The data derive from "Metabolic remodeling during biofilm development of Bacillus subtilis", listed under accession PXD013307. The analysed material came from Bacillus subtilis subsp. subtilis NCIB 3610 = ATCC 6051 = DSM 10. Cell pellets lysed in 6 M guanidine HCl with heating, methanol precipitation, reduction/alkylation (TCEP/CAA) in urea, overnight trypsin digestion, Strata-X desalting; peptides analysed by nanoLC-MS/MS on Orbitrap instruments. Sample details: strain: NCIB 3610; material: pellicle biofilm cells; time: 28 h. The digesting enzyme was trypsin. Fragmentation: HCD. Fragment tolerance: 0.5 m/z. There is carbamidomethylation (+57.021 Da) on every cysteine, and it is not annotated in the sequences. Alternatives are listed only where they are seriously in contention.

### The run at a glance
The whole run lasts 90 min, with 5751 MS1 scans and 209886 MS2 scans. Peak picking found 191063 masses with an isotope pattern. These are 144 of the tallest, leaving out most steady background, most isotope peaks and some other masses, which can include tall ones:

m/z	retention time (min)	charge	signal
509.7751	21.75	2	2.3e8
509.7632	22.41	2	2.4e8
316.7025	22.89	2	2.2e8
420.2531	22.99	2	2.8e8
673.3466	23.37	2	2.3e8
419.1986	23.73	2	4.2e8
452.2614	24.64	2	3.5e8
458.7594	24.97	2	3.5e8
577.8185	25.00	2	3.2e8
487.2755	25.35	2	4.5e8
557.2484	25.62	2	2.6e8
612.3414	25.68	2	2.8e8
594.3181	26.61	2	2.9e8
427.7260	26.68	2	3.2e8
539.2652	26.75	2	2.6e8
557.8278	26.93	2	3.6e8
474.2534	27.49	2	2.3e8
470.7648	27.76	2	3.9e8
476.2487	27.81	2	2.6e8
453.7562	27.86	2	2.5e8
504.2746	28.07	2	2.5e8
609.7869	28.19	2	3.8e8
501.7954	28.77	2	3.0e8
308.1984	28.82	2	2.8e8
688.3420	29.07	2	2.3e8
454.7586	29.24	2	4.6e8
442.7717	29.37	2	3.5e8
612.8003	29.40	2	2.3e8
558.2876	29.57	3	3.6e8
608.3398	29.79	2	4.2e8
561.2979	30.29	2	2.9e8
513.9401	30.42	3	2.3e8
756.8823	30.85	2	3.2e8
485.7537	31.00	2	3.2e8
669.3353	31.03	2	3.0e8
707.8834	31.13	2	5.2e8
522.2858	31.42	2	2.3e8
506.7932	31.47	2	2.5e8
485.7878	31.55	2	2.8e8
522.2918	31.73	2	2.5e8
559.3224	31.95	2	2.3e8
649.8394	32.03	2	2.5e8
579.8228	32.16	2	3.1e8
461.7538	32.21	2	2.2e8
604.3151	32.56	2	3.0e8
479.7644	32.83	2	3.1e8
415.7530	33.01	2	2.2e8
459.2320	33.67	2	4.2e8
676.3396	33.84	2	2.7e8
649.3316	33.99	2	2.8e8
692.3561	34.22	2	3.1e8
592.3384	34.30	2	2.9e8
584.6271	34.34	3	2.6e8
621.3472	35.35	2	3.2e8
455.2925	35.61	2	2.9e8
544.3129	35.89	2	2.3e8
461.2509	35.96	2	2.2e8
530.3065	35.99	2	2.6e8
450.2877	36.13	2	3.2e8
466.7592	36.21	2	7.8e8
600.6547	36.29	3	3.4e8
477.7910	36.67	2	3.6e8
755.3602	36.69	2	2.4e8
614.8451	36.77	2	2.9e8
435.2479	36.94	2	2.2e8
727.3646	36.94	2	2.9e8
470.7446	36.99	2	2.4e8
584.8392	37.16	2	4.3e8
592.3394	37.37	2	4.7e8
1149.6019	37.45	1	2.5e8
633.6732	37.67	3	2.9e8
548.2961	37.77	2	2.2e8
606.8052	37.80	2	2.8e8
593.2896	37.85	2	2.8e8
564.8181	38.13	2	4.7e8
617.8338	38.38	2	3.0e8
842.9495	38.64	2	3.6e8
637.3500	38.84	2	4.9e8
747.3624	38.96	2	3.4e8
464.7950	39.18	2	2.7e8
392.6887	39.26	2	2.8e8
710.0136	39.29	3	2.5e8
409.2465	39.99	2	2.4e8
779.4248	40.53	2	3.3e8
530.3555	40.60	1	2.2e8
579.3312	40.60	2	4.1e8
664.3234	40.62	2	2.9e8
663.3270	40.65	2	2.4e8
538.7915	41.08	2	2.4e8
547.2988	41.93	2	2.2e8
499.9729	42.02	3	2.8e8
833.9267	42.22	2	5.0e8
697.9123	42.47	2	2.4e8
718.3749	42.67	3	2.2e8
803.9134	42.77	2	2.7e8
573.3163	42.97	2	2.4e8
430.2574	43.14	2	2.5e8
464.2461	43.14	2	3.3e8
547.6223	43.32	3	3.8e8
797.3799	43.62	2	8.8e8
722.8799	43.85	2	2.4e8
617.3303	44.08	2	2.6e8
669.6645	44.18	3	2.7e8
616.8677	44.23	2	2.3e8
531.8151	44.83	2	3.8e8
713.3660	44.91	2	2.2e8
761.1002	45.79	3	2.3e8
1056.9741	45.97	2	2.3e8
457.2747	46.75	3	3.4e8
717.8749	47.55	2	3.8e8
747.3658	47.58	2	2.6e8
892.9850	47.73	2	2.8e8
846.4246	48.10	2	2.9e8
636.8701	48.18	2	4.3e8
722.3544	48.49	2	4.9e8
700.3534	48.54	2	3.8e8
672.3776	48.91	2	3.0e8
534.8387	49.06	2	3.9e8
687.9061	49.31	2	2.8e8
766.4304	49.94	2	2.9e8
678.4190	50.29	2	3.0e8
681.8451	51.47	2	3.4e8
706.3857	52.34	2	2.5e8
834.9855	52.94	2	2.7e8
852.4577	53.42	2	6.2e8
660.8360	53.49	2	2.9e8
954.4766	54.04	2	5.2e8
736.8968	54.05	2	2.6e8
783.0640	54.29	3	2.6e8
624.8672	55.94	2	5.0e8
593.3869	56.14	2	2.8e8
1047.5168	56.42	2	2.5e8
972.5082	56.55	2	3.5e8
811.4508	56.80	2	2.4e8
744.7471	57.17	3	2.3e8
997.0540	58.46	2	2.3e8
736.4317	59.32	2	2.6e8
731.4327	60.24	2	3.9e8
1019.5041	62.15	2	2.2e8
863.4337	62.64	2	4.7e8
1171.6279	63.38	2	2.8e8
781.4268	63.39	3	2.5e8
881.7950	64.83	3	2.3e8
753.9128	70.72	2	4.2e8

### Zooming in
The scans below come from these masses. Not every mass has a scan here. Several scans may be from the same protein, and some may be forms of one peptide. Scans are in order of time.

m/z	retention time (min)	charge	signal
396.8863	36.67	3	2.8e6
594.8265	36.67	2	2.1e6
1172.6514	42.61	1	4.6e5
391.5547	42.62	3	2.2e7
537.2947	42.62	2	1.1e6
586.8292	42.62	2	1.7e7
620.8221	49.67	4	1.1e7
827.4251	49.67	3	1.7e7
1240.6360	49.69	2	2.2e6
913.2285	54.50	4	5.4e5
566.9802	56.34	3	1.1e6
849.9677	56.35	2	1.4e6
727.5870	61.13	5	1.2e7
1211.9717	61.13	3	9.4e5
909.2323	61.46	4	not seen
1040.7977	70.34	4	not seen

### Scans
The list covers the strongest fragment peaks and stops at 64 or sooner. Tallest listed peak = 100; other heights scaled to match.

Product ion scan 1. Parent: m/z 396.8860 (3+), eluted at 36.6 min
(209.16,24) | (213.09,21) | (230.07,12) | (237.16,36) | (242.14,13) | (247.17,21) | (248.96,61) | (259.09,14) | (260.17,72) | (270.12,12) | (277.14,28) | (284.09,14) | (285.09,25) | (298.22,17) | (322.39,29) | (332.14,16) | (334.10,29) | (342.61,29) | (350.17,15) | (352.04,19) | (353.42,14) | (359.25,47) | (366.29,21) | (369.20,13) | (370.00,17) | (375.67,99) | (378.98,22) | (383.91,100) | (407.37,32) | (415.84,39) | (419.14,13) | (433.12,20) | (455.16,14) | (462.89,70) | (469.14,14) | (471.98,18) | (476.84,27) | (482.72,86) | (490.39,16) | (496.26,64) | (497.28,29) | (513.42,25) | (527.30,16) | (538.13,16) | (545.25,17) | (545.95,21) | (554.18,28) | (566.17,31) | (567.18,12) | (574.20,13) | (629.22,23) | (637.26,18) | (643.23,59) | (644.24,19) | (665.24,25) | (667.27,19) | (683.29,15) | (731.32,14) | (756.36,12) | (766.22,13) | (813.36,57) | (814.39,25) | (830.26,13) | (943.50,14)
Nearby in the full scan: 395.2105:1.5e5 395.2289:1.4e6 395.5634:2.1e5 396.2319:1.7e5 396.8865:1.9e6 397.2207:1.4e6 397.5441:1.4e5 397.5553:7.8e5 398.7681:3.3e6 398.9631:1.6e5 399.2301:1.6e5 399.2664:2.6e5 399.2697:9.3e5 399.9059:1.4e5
Ranking:
1. VM[Oxidation]EGLFHVIK [0.99]
Labelled peaks: y2-H2O+ = 242.14 | b2+ = 247.17 | y2+ = 260.17 | y5++ = 322.39 | y3+ = 359.25 | y6++ = 378.98 | y7++ = 407.37 | b7++ = 415.84 | b4+ = 433.12 | y8++ = 471.98 | y4+ = 496.26 | y4+ iso1 = 497.28 | y9++ = 545.25 | y5+ = 643.23 | y5+ iso1 = 644.24 | y6+ = 756.36 | y7+ = 813.36 | y7+ iso1 = 814.39 | b7+ = 830.26

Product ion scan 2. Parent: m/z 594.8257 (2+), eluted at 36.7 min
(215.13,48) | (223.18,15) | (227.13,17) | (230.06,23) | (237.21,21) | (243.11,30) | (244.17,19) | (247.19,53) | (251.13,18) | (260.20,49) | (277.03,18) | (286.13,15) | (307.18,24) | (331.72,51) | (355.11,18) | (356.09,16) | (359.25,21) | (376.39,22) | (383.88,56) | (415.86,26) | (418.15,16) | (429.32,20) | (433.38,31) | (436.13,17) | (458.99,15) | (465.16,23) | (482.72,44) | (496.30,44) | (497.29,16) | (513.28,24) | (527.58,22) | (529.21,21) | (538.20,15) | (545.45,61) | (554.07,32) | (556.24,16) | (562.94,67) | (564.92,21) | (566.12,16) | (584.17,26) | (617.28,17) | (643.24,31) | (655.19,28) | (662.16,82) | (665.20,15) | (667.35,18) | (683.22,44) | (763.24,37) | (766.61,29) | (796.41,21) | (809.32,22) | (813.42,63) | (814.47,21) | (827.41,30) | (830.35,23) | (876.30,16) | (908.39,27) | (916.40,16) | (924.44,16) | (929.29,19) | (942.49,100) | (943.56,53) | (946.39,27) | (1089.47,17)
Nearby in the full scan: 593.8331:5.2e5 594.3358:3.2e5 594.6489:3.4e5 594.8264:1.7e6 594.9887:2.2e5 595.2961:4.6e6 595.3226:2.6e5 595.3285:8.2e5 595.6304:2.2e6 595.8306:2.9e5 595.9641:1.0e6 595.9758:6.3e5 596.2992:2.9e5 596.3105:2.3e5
The same neutral mass as scan 1, at another charge and at about the same time. The peaks in common include that scan's b4+, b7+, y2+, y3+, y4+, y5+, y7+ and y9++.
Ranking:
1. VM[Oxidation]EGLFHVIK [0.99]
Labelled peaks: y2-NH3+ = 243.11 | b2+ = 247.19 | y2+ = 260.20 | y3+ = 359.25 | b4+ = 433.38 | y4+ = 496.30 | y4+ iso1 = 497.29 | y9++ = 545.45 | y5+ = 643.24 | y7-NH3+ = 796.41 | y7+ = 813.42 | y7+ iso1 = 814.47 | b7+ = 830.35 | b8+ = 929.29 | y8+ = 942.49 | y8+ iso1 = 943.56 | y9+ = 1089.47

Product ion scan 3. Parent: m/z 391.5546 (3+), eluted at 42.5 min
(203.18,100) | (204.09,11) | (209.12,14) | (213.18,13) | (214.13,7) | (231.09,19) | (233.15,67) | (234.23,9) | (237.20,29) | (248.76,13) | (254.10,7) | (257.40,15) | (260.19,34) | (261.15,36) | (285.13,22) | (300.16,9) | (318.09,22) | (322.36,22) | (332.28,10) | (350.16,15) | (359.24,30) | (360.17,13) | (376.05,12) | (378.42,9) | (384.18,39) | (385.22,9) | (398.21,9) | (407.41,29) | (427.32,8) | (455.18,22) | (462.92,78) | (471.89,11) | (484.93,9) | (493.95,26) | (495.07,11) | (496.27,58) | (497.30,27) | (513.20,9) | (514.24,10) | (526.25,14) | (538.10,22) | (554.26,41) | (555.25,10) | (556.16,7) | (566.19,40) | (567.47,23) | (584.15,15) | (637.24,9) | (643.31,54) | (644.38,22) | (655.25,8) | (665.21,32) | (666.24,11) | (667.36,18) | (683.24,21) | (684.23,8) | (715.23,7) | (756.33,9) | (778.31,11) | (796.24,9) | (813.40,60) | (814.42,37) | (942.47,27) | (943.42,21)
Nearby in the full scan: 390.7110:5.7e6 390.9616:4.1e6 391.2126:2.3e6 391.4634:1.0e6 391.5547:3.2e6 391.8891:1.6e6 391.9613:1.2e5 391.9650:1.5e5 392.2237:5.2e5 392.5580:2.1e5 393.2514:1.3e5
Relative to scan 1, the neutral mass is about 15.99 Da lighter. The peaks in common include scan 1's y3+, y4+, y5+, y5++, y6+, y7+, y7++ and y8++. Shifted by that mass: that scan's b2+ to 231.09.
Ranking:
1. VMEGLFHVIK [0.99]
Labelled peaks: a2+ = 203.18 | b2+ = 231.09 | y4++ = 248.76 | y2+ = 260.19 | y5++ = 322.36 | y3+ = 359.24 | y7++ = 407.41 | y8++ = 471.89 | y4+ = 496.27 | b9++ = 514.24 | y5+ = 643.31 | y5+ iso1 = 644.38 | y6+ = 756.33 | y7+ = 813.40 | y7+ iso1 = 814.42 | y8+ = 942.47

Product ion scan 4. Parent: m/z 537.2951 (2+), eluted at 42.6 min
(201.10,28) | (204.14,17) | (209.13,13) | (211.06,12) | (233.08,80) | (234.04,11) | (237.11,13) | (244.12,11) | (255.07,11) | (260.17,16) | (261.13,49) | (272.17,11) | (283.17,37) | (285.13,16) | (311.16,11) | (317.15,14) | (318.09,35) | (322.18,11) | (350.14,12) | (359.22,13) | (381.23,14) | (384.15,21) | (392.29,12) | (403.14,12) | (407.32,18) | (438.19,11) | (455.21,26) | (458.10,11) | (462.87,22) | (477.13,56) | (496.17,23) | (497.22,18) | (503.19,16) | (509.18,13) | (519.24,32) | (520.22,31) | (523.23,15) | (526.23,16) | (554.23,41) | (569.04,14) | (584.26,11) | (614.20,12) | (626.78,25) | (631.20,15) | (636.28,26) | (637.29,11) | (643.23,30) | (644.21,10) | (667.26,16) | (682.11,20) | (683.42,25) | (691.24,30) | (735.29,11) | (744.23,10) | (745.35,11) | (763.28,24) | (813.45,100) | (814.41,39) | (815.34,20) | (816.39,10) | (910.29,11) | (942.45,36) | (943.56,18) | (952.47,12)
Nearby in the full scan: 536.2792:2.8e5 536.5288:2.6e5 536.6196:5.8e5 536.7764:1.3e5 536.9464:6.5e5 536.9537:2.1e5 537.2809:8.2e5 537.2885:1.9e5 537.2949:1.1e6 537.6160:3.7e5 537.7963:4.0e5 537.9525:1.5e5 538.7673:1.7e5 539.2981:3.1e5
Relative to scan 3, the neutral mass is about 99.07 Da lighter. The two peak together, so the shorter may have broken off the longer in the ion source. The peaks in common include that scan's y2+, y3+, y4+, y5+, y5++, y7+, y7++ and y8+.
Ranking:
1. MEGLFHVIK [0.99]
Labelled peaks: a2+ = 233.08 | y2+ = 260.17 | b2+ = 261.13 | b3+ = 318.09 | y5++ = 322.18 | y3+ = 359.22 | y7++ = 407.32 | y4+ = 496.17 | y5+ = 643.23 | y5+ iso1 = 644.21 | y7+ = 813.45 | y8+ = 942.45 | y8+ iso1 = 943.56

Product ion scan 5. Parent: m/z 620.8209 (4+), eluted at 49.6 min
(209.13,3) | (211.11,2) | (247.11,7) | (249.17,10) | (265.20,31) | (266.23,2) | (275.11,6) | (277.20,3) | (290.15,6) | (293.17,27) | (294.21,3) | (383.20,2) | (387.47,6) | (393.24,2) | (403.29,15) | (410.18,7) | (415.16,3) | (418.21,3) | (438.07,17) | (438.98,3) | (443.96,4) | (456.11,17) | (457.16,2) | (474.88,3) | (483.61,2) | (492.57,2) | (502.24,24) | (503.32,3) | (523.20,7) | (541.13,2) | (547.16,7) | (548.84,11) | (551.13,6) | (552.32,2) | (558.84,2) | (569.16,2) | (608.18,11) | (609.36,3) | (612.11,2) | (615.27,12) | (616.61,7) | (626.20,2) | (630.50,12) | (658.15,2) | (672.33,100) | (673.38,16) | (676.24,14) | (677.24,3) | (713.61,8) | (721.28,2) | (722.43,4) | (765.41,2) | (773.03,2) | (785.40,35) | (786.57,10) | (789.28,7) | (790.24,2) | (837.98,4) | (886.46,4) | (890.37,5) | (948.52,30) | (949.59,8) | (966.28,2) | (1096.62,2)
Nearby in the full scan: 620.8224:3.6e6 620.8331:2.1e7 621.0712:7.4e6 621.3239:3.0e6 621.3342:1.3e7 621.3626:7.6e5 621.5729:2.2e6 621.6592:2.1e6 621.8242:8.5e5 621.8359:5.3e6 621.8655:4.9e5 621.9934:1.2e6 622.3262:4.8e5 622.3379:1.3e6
Ranking:
1. AHSQVLHLPLYPSFTLEEQDR [0.99]
Labelled peaks: b2+ = 209.13 | y2+ = 290.15 | y3+ = 418.21 | b5+ = 523.20 | y4+ = 547.16 | b10++ = 548.84 | a6+ = 608.18 | b11++ = 630.50 | y5+ = 676.24 | y5+ iso1 = 677.24 | b13++ = 722.43 | y6+ = 789.28 | y6+ iso1 = 790.24 | b8+ = 886.46 | y7+ = 890.37 | b10+ = 1096.62

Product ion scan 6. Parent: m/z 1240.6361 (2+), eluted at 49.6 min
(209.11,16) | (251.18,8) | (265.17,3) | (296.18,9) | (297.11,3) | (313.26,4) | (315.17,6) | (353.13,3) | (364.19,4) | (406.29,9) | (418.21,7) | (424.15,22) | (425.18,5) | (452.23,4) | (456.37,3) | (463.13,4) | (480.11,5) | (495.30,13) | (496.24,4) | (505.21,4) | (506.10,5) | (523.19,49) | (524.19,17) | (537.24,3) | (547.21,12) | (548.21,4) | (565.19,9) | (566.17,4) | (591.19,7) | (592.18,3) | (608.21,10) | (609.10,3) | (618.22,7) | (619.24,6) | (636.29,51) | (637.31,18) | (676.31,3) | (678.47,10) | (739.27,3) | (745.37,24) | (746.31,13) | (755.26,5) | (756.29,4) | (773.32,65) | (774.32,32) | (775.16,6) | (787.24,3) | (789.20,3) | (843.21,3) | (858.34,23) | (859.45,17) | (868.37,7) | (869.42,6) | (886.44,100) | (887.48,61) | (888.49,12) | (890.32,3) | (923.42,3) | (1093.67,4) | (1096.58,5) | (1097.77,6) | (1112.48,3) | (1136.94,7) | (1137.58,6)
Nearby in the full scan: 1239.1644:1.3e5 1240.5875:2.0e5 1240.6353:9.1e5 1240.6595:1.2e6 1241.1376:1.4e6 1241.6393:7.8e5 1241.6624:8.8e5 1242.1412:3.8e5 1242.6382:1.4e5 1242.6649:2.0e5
Same neutral mass as scan 5, at another charge and at about the same time. Recurring here: scan 5's b2+, b5+, b8+, b10+, y3+, y4+, y5+ and y7+.
Ranking:
1. AHSQVLHLPLYPSFTLEEQDR [0.98]
Labelled peaks: b2+ = 209.11 | b3+ = 296.18 | y3+ = 418.21 | b4+ = 424.15 | b4+ iso1 = 425.18 | a5+ = 495.30 | b5-H2O+ = 505.21 | b5-NH3+ = 506.10 | b5+ = 523.19 | b5+ iso1 = 524.19 | y4+ = 547.21 | y4+ iso1 = 548.21 | a6+ = 608.21 | b6-H2O+ = 618.22 | b6+ = 636.29 | b6+ iso1 = 637.31 | y5+ = 676.31 | a7+ = 745.37 | b7-H2O+ = 755.26 | b7+ = 773.32 | b7+ iso1 = 774.32 | a8+ = 858.34 | b8-H2O+ = 868.37 | b8+ = 886.44 | b8+ iso1 = 887.48 | y7+ = 890.32 | b10+ = 1096.58

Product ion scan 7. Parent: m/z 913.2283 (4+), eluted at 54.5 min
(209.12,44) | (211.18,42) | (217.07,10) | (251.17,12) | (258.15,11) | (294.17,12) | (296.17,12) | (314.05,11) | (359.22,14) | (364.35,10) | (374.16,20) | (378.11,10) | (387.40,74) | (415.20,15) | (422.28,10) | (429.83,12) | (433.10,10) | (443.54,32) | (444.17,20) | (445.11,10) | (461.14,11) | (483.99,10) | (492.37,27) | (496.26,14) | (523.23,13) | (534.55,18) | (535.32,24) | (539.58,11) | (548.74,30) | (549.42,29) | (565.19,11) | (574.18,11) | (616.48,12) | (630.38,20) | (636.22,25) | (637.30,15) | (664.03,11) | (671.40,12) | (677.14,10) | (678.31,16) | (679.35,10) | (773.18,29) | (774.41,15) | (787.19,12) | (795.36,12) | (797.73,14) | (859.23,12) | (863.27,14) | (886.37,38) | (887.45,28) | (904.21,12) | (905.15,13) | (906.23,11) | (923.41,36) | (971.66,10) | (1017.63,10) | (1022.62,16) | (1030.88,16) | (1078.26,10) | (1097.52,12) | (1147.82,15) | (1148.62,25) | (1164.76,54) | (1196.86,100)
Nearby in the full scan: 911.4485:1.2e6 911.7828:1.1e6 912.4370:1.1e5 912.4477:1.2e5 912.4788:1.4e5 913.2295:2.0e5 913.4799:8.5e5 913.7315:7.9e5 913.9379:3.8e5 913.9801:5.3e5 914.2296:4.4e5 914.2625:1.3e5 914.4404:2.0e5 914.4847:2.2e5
Compared with scan 6, this peptide measures about 1169.63 Da heavier. Shared peaks include that scan's b2+, b3+, b5+, b6+, b7+ and b8+.
Ranking:
1. AHSQVLHLPLYPSFTLEEQDRVM[Oxidation]EGLFHVIK [0.99]
Labelled peaks: b2+ = 209.12 | b3+ = 296.17 | y3+ = 359.22 | b7++ = 387.40 | b8++ = 443.54 | b9++ = 492.37 | y4+ = 496.26 | b5+ = 523.23 | b10++ = 548.74 | b11++ = 630.38 | b6+ = 636.22 | b7+ = 773.18 | y7-H2O+ = 795.36 | b8+ = 886.37 | y15++ = 923.41 | y17++ = 1030.88 | y19++ or y29+++ = 1147.82

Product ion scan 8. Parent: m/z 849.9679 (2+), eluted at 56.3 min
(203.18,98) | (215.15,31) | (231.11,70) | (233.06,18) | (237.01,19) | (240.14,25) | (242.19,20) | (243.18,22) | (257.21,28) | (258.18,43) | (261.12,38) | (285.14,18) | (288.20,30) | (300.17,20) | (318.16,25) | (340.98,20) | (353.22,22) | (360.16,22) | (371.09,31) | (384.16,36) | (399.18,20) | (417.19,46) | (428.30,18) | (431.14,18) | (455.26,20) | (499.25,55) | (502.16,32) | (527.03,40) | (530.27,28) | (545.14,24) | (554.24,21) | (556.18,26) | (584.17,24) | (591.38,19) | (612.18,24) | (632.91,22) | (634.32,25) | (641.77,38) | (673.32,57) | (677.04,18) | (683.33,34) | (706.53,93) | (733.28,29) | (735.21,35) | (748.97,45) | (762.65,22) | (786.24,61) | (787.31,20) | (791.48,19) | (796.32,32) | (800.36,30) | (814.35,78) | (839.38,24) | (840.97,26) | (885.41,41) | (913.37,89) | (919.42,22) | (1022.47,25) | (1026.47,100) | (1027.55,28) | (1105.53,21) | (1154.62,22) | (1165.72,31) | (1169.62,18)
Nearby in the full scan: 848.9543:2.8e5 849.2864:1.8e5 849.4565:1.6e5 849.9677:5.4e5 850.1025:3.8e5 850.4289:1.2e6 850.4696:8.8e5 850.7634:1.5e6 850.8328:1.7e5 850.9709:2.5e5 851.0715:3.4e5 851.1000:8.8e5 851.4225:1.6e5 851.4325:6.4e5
Compared with scan 3, this peptide measures about 526.28 Da heavier. Recurring here: scan 3's b2+. Moved by the same mass: scan 3's y2+ to 786.24 (y7+ here), y3+ to 885.41 (y8+ here), y4+ to 1022.47 (y9+ here), y5+ to 1169.62 (y10+ here).
Ranking:
1. VMEGLFHVIKQEIGV [0.99]
Labelled peaks: a2+ = 203.18 | b2+ = 231.11 | y3+ = 288.20 | b3+ = 360.16 | y4-H2O+ or b4-H2O+ = 399.18 | y4+ = 417.19 | b5+ = 530.27 | y5+ = 545.14 | y11++ or b11++ = 641.77 | y6+ = 673.32 | b12++ = 706.53 | y7+ = 786.24 | y7+ iso1 = 787.31 | b14++ or y14-H2O++ = 791.48 | b7-H2O+ = 796.32 | y14++ = 800.36 | b7+ = 814.35 | precursor-H2O++ = 840.97 | y8+ = 885.41 | b8+ = 913.37 | y9+ = 1022.47 | b9+ = 1026.47 | b9+ iso1 = 1027.55 | b10+ = 1154.62 | y10+ = 1169.62

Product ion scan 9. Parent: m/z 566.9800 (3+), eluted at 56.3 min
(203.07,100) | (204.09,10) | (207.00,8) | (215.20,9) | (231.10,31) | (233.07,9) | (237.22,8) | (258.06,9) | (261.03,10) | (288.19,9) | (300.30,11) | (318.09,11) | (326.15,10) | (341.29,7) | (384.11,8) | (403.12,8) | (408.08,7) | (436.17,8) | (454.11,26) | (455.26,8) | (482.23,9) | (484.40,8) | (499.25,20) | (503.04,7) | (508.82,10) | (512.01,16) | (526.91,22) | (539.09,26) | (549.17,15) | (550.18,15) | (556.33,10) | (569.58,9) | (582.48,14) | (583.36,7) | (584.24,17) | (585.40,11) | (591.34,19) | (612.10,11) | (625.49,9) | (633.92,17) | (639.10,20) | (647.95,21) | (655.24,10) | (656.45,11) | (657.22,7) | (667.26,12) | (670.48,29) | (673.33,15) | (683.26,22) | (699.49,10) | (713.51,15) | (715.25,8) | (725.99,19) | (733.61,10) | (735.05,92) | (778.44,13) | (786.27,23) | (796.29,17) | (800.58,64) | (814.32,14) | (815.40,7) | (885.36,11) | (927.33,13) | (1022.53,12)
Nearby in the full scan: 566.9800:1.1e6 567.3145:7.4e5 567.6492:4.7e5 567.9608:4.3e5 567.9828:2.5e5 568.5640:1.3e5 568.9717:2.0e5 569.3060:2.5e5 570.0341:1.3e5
The same neutral mass as scan 8, in a different charge state and at about the same time. The peaks in common include that scan's b2+, b7+, y3+, y6+, y8+, y9+ and y14++.
Ranking:
1. VMEGLFHVIKQEIGV [0.99]
Labelled peaks: a2+ = 203.07 | b2+ = 231.10 | y3+ = 288.19 | b7++ = 408.08 | y9++ = 512.01 | y12++ = 670.48 | y6+ = 673.33 | y13++ = 735.05 | y14++ = 800.58 | b7+ = 814.32 | b7+ iso1 = 815.40 | y8+ = 885.36 | y9+ = 1022.53

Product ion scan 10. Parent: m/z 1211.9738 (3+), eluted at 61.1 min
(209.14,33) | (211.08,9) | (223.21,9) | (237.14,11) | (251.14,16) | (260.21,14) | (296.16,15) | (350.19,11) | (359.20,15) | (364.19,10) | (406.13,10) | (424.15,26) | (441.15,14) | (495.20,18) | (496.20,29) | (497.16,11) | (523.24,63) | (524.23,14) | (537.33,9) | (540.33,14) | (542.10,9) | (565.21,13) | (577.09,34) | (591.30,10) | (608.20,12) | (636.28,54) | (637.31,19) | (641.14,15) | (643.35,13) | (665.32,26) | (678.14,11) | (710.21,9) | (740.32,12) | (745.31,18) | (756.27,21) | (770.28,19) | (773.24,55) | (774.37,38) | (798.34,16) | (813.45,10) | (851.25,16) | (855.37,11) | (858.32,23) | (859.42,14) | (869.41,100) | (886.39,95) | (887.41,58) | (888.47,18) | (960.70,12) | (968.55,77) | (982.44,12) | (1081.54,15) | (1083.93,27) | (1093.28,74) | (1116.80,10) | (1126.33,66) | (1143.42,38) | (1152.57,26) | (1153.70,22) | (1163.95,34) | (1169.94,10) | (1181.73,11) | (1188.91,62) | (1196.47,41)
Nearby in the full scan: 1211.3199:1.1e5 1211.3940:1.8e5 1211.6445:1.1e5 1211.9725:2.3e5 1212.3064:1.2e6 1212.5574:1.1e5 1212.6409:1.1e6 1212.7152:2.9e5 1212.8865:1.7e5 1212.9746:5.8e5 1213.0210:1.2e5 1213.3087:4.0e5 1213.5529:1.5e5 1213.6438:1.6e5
Against scan 7, the neutral mass is about 15.98 Da lighter. Shared peaks include that scan's b2+, b3+, b5+, b6+, b7+, b8+, y3+ and y4+.
Ranking:
1. AHSQVLHLPLYPSFTLEEQDRVMEGLFHVIK [0.99]
Labelled peaks: b2+ = 209.14 | y2+ = 260.21 | b3+ = 296.16 | y3+ = 359.20 | b4-H2O+ = 406.13 | b4+ = 424.15 | a5+ = 495.20 | y4+ = 496.20 | y4+ iso1 = 497.16 | b5+ = 523.24 | b5+ iso1 = 524.23 | y9++ = 537.33 | b6+ = 636.28 | b6+ iso1 = 637.31 | y5+ = 643.35 | a7+ = 745.31 | y6+ or b7-NH3+ = 756.27 | b7+ = 773.24 | y7+ = 813.45 | b8-NH3+ = 869.41 | b8+ = 886.39 | b8+ iso1 = 887.41

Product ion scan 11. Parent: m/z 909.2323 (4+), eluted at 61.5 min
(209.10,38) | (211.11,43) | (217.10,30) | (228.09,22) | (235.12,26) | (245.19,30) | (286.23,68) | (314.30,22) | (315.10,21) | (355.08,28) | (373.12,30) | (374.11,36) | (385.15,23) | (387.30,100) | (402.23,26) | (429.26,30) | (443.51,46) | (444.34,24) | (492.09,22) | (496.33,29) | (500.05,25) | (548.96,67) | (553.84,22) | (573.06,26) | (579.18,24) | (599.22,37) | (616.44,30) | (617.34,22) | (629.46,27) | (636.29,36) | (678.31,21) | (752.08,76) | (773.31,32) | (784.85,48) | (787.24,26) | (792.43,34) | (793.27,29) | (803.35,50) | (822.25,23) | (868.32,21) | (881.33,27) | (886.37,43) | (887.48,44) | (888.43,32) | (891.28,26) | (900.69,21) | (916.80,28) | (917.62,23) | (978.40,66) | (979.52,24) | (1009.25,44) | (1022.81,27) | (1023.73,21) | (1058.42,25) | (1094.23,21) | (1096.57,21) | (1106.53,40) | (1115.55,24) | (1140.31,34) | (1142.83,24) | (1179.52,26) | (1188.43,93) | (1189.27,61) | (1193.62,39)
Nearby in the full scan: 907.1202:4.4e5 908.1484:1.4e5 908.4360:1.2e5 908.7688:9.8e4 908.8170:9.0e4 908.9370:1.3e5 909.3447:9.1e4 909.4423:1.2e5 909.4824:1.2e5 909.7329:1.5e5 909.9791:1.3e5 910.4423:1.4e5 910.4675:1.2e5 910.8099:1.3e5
Same neutral mass as scan 10, at another charge and at about the same time. The peaks in common include scan 10's b2+, b6+, b7+, b8+ and y4+.
Ranking:
1. AHSQVLHLPLYPSFTLEEQDRVMEGLFHVIK [0.90]
Labelled peaks: b2+ = 209.10 | b7++ = 387.30 | y4+ = 496.33 | b10++ = 548.96 | b6+ = 636.29 | b7+ = 773.31 | y20+++ = 792.43 | b8-H2O+ = 868.32 | b8+ = 886.37 | y23+++ = 916.80 | y17++ = 1022.81 | b10+ = 1096.57 | y29+++ = 1142.83 | y20++ or y30+++ = 1188.43

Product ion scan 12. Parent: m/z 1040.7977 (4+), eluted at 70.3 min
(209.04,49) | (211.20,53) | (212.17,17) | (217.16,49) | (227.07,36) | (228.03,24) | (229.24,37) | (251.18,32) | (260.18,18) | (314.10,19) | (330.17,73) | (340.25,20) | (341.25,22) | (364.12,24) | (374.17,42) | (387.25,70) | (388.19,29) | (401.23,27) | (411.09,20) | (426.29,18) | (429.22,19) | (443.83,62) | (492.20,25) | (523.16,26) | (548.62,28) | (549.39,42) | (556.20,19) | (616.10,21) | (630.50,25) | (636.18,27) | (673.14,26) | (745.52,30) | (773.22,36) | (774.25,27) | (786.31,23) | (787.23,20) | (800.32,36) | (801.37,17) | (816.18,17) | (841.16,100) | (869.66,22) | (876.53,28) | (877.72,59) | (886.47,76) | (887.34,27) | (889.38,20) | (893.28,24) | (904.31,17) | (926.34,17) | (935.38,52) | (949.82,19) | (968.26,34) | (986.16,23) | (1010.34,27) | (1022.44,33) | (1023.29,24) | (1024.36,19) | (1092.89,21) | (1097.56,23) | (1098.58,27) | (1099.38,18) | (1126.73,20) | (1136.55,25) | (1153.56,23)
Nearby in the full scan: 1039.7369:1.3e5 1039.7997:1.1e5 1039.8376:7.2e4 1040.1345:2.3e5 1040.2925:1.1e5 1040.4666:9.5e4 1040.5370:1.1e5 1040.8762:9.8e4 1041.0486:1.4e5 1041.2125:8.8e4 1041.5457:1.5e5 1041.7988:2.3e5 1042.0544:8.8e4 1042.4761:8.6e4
Relative to scan 11, this peptide measures about 526.26 Da heavier. Shared peaks include scan 11's b2+, b6+, b7+, b7++ and b8+. Moved by the same mass: scan 11's y4+ to 1022.44 (y9+ here).
Ranking:
1. AHSQVLHLPLYPSFTLEEQDRVMEGLFHVIKQEIGV [0.90]
Labelled peaks: b2+ = 209.04 | b7++ = 387.25 | b8++ = 443.83 | b9++ = 492.20 | b5+ = 523.16 | b11++ = 630.50 | b6+ = 636.18 | y6+ = 673.14 | b7+ = 773.22 | y7+ = 786.31 | y14++ = 800.32 | b8+ = 886.47 | b8+ iso1 = 887.34 | y9+ = 1022.44 | y9+ iso1 = 1023.29 | b20++ = 1153.56

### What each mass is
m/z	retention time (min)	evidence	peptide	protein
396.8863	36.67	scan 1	VM[Oxidation]EGLFHVIK	ntdA
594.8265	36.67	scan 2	VM[Oxidation]EGLFHVIK	ntdA
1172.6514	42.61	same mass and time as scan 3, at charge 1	VMEGLFHVIK	ntdA
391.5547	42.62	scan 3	VMEGLFHVIK	ntdA
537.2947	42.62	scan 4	MEGLFHVIK	ntdA
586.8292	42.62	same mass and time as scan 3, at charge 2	VMEGLFHVIK	ntdA
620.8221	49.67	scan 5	AHSQVLHLPLYPSFTLEEQDR	ntdA
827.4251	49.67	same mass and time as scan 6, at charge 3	AHSQVLHLPLYPSFTLEEQDR	ntdA
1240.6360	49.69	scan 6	AHSQVLHLPLYPSFTLEEQDR	ntdA
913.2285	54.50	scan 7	AHSQVLHLPLYPSFTLEEQDRVM[Oxidation]EGLFHVIK	ntdA
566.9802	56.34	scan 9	VMEGLFHVIKQEIGV	ntdA
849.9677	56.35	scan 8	VMEGLFHVIKQEIGV	ntdA
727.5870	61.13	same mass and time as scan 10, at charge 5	AHSQVLHLPLYPSFTLEEQDRVMEGLFHVIK	ntdA
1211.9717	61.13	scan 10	AHSQVLHLPLYPSFTLEEQDRVMEGLFHVIK	ntdA
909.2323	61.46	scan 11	AHSQVLHLPLYPSFTLEEQDRVMEGLFHVIK	ntdA
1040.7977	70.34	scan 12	AHSQVLHLPLYPSFTLEEQDRVMEGLFHVIKQEIGV	ntdA

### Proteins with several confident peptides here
- Scans 1, 2, 3, 4, 5, 6, 7, 8, 9, 10, 11 and 12: 6 peptides of 3-oxo-glucose-6-phosphate:glutamate aminotransferase (ntdA, O07566). These scans cover residues 406-441 of its 441 residues.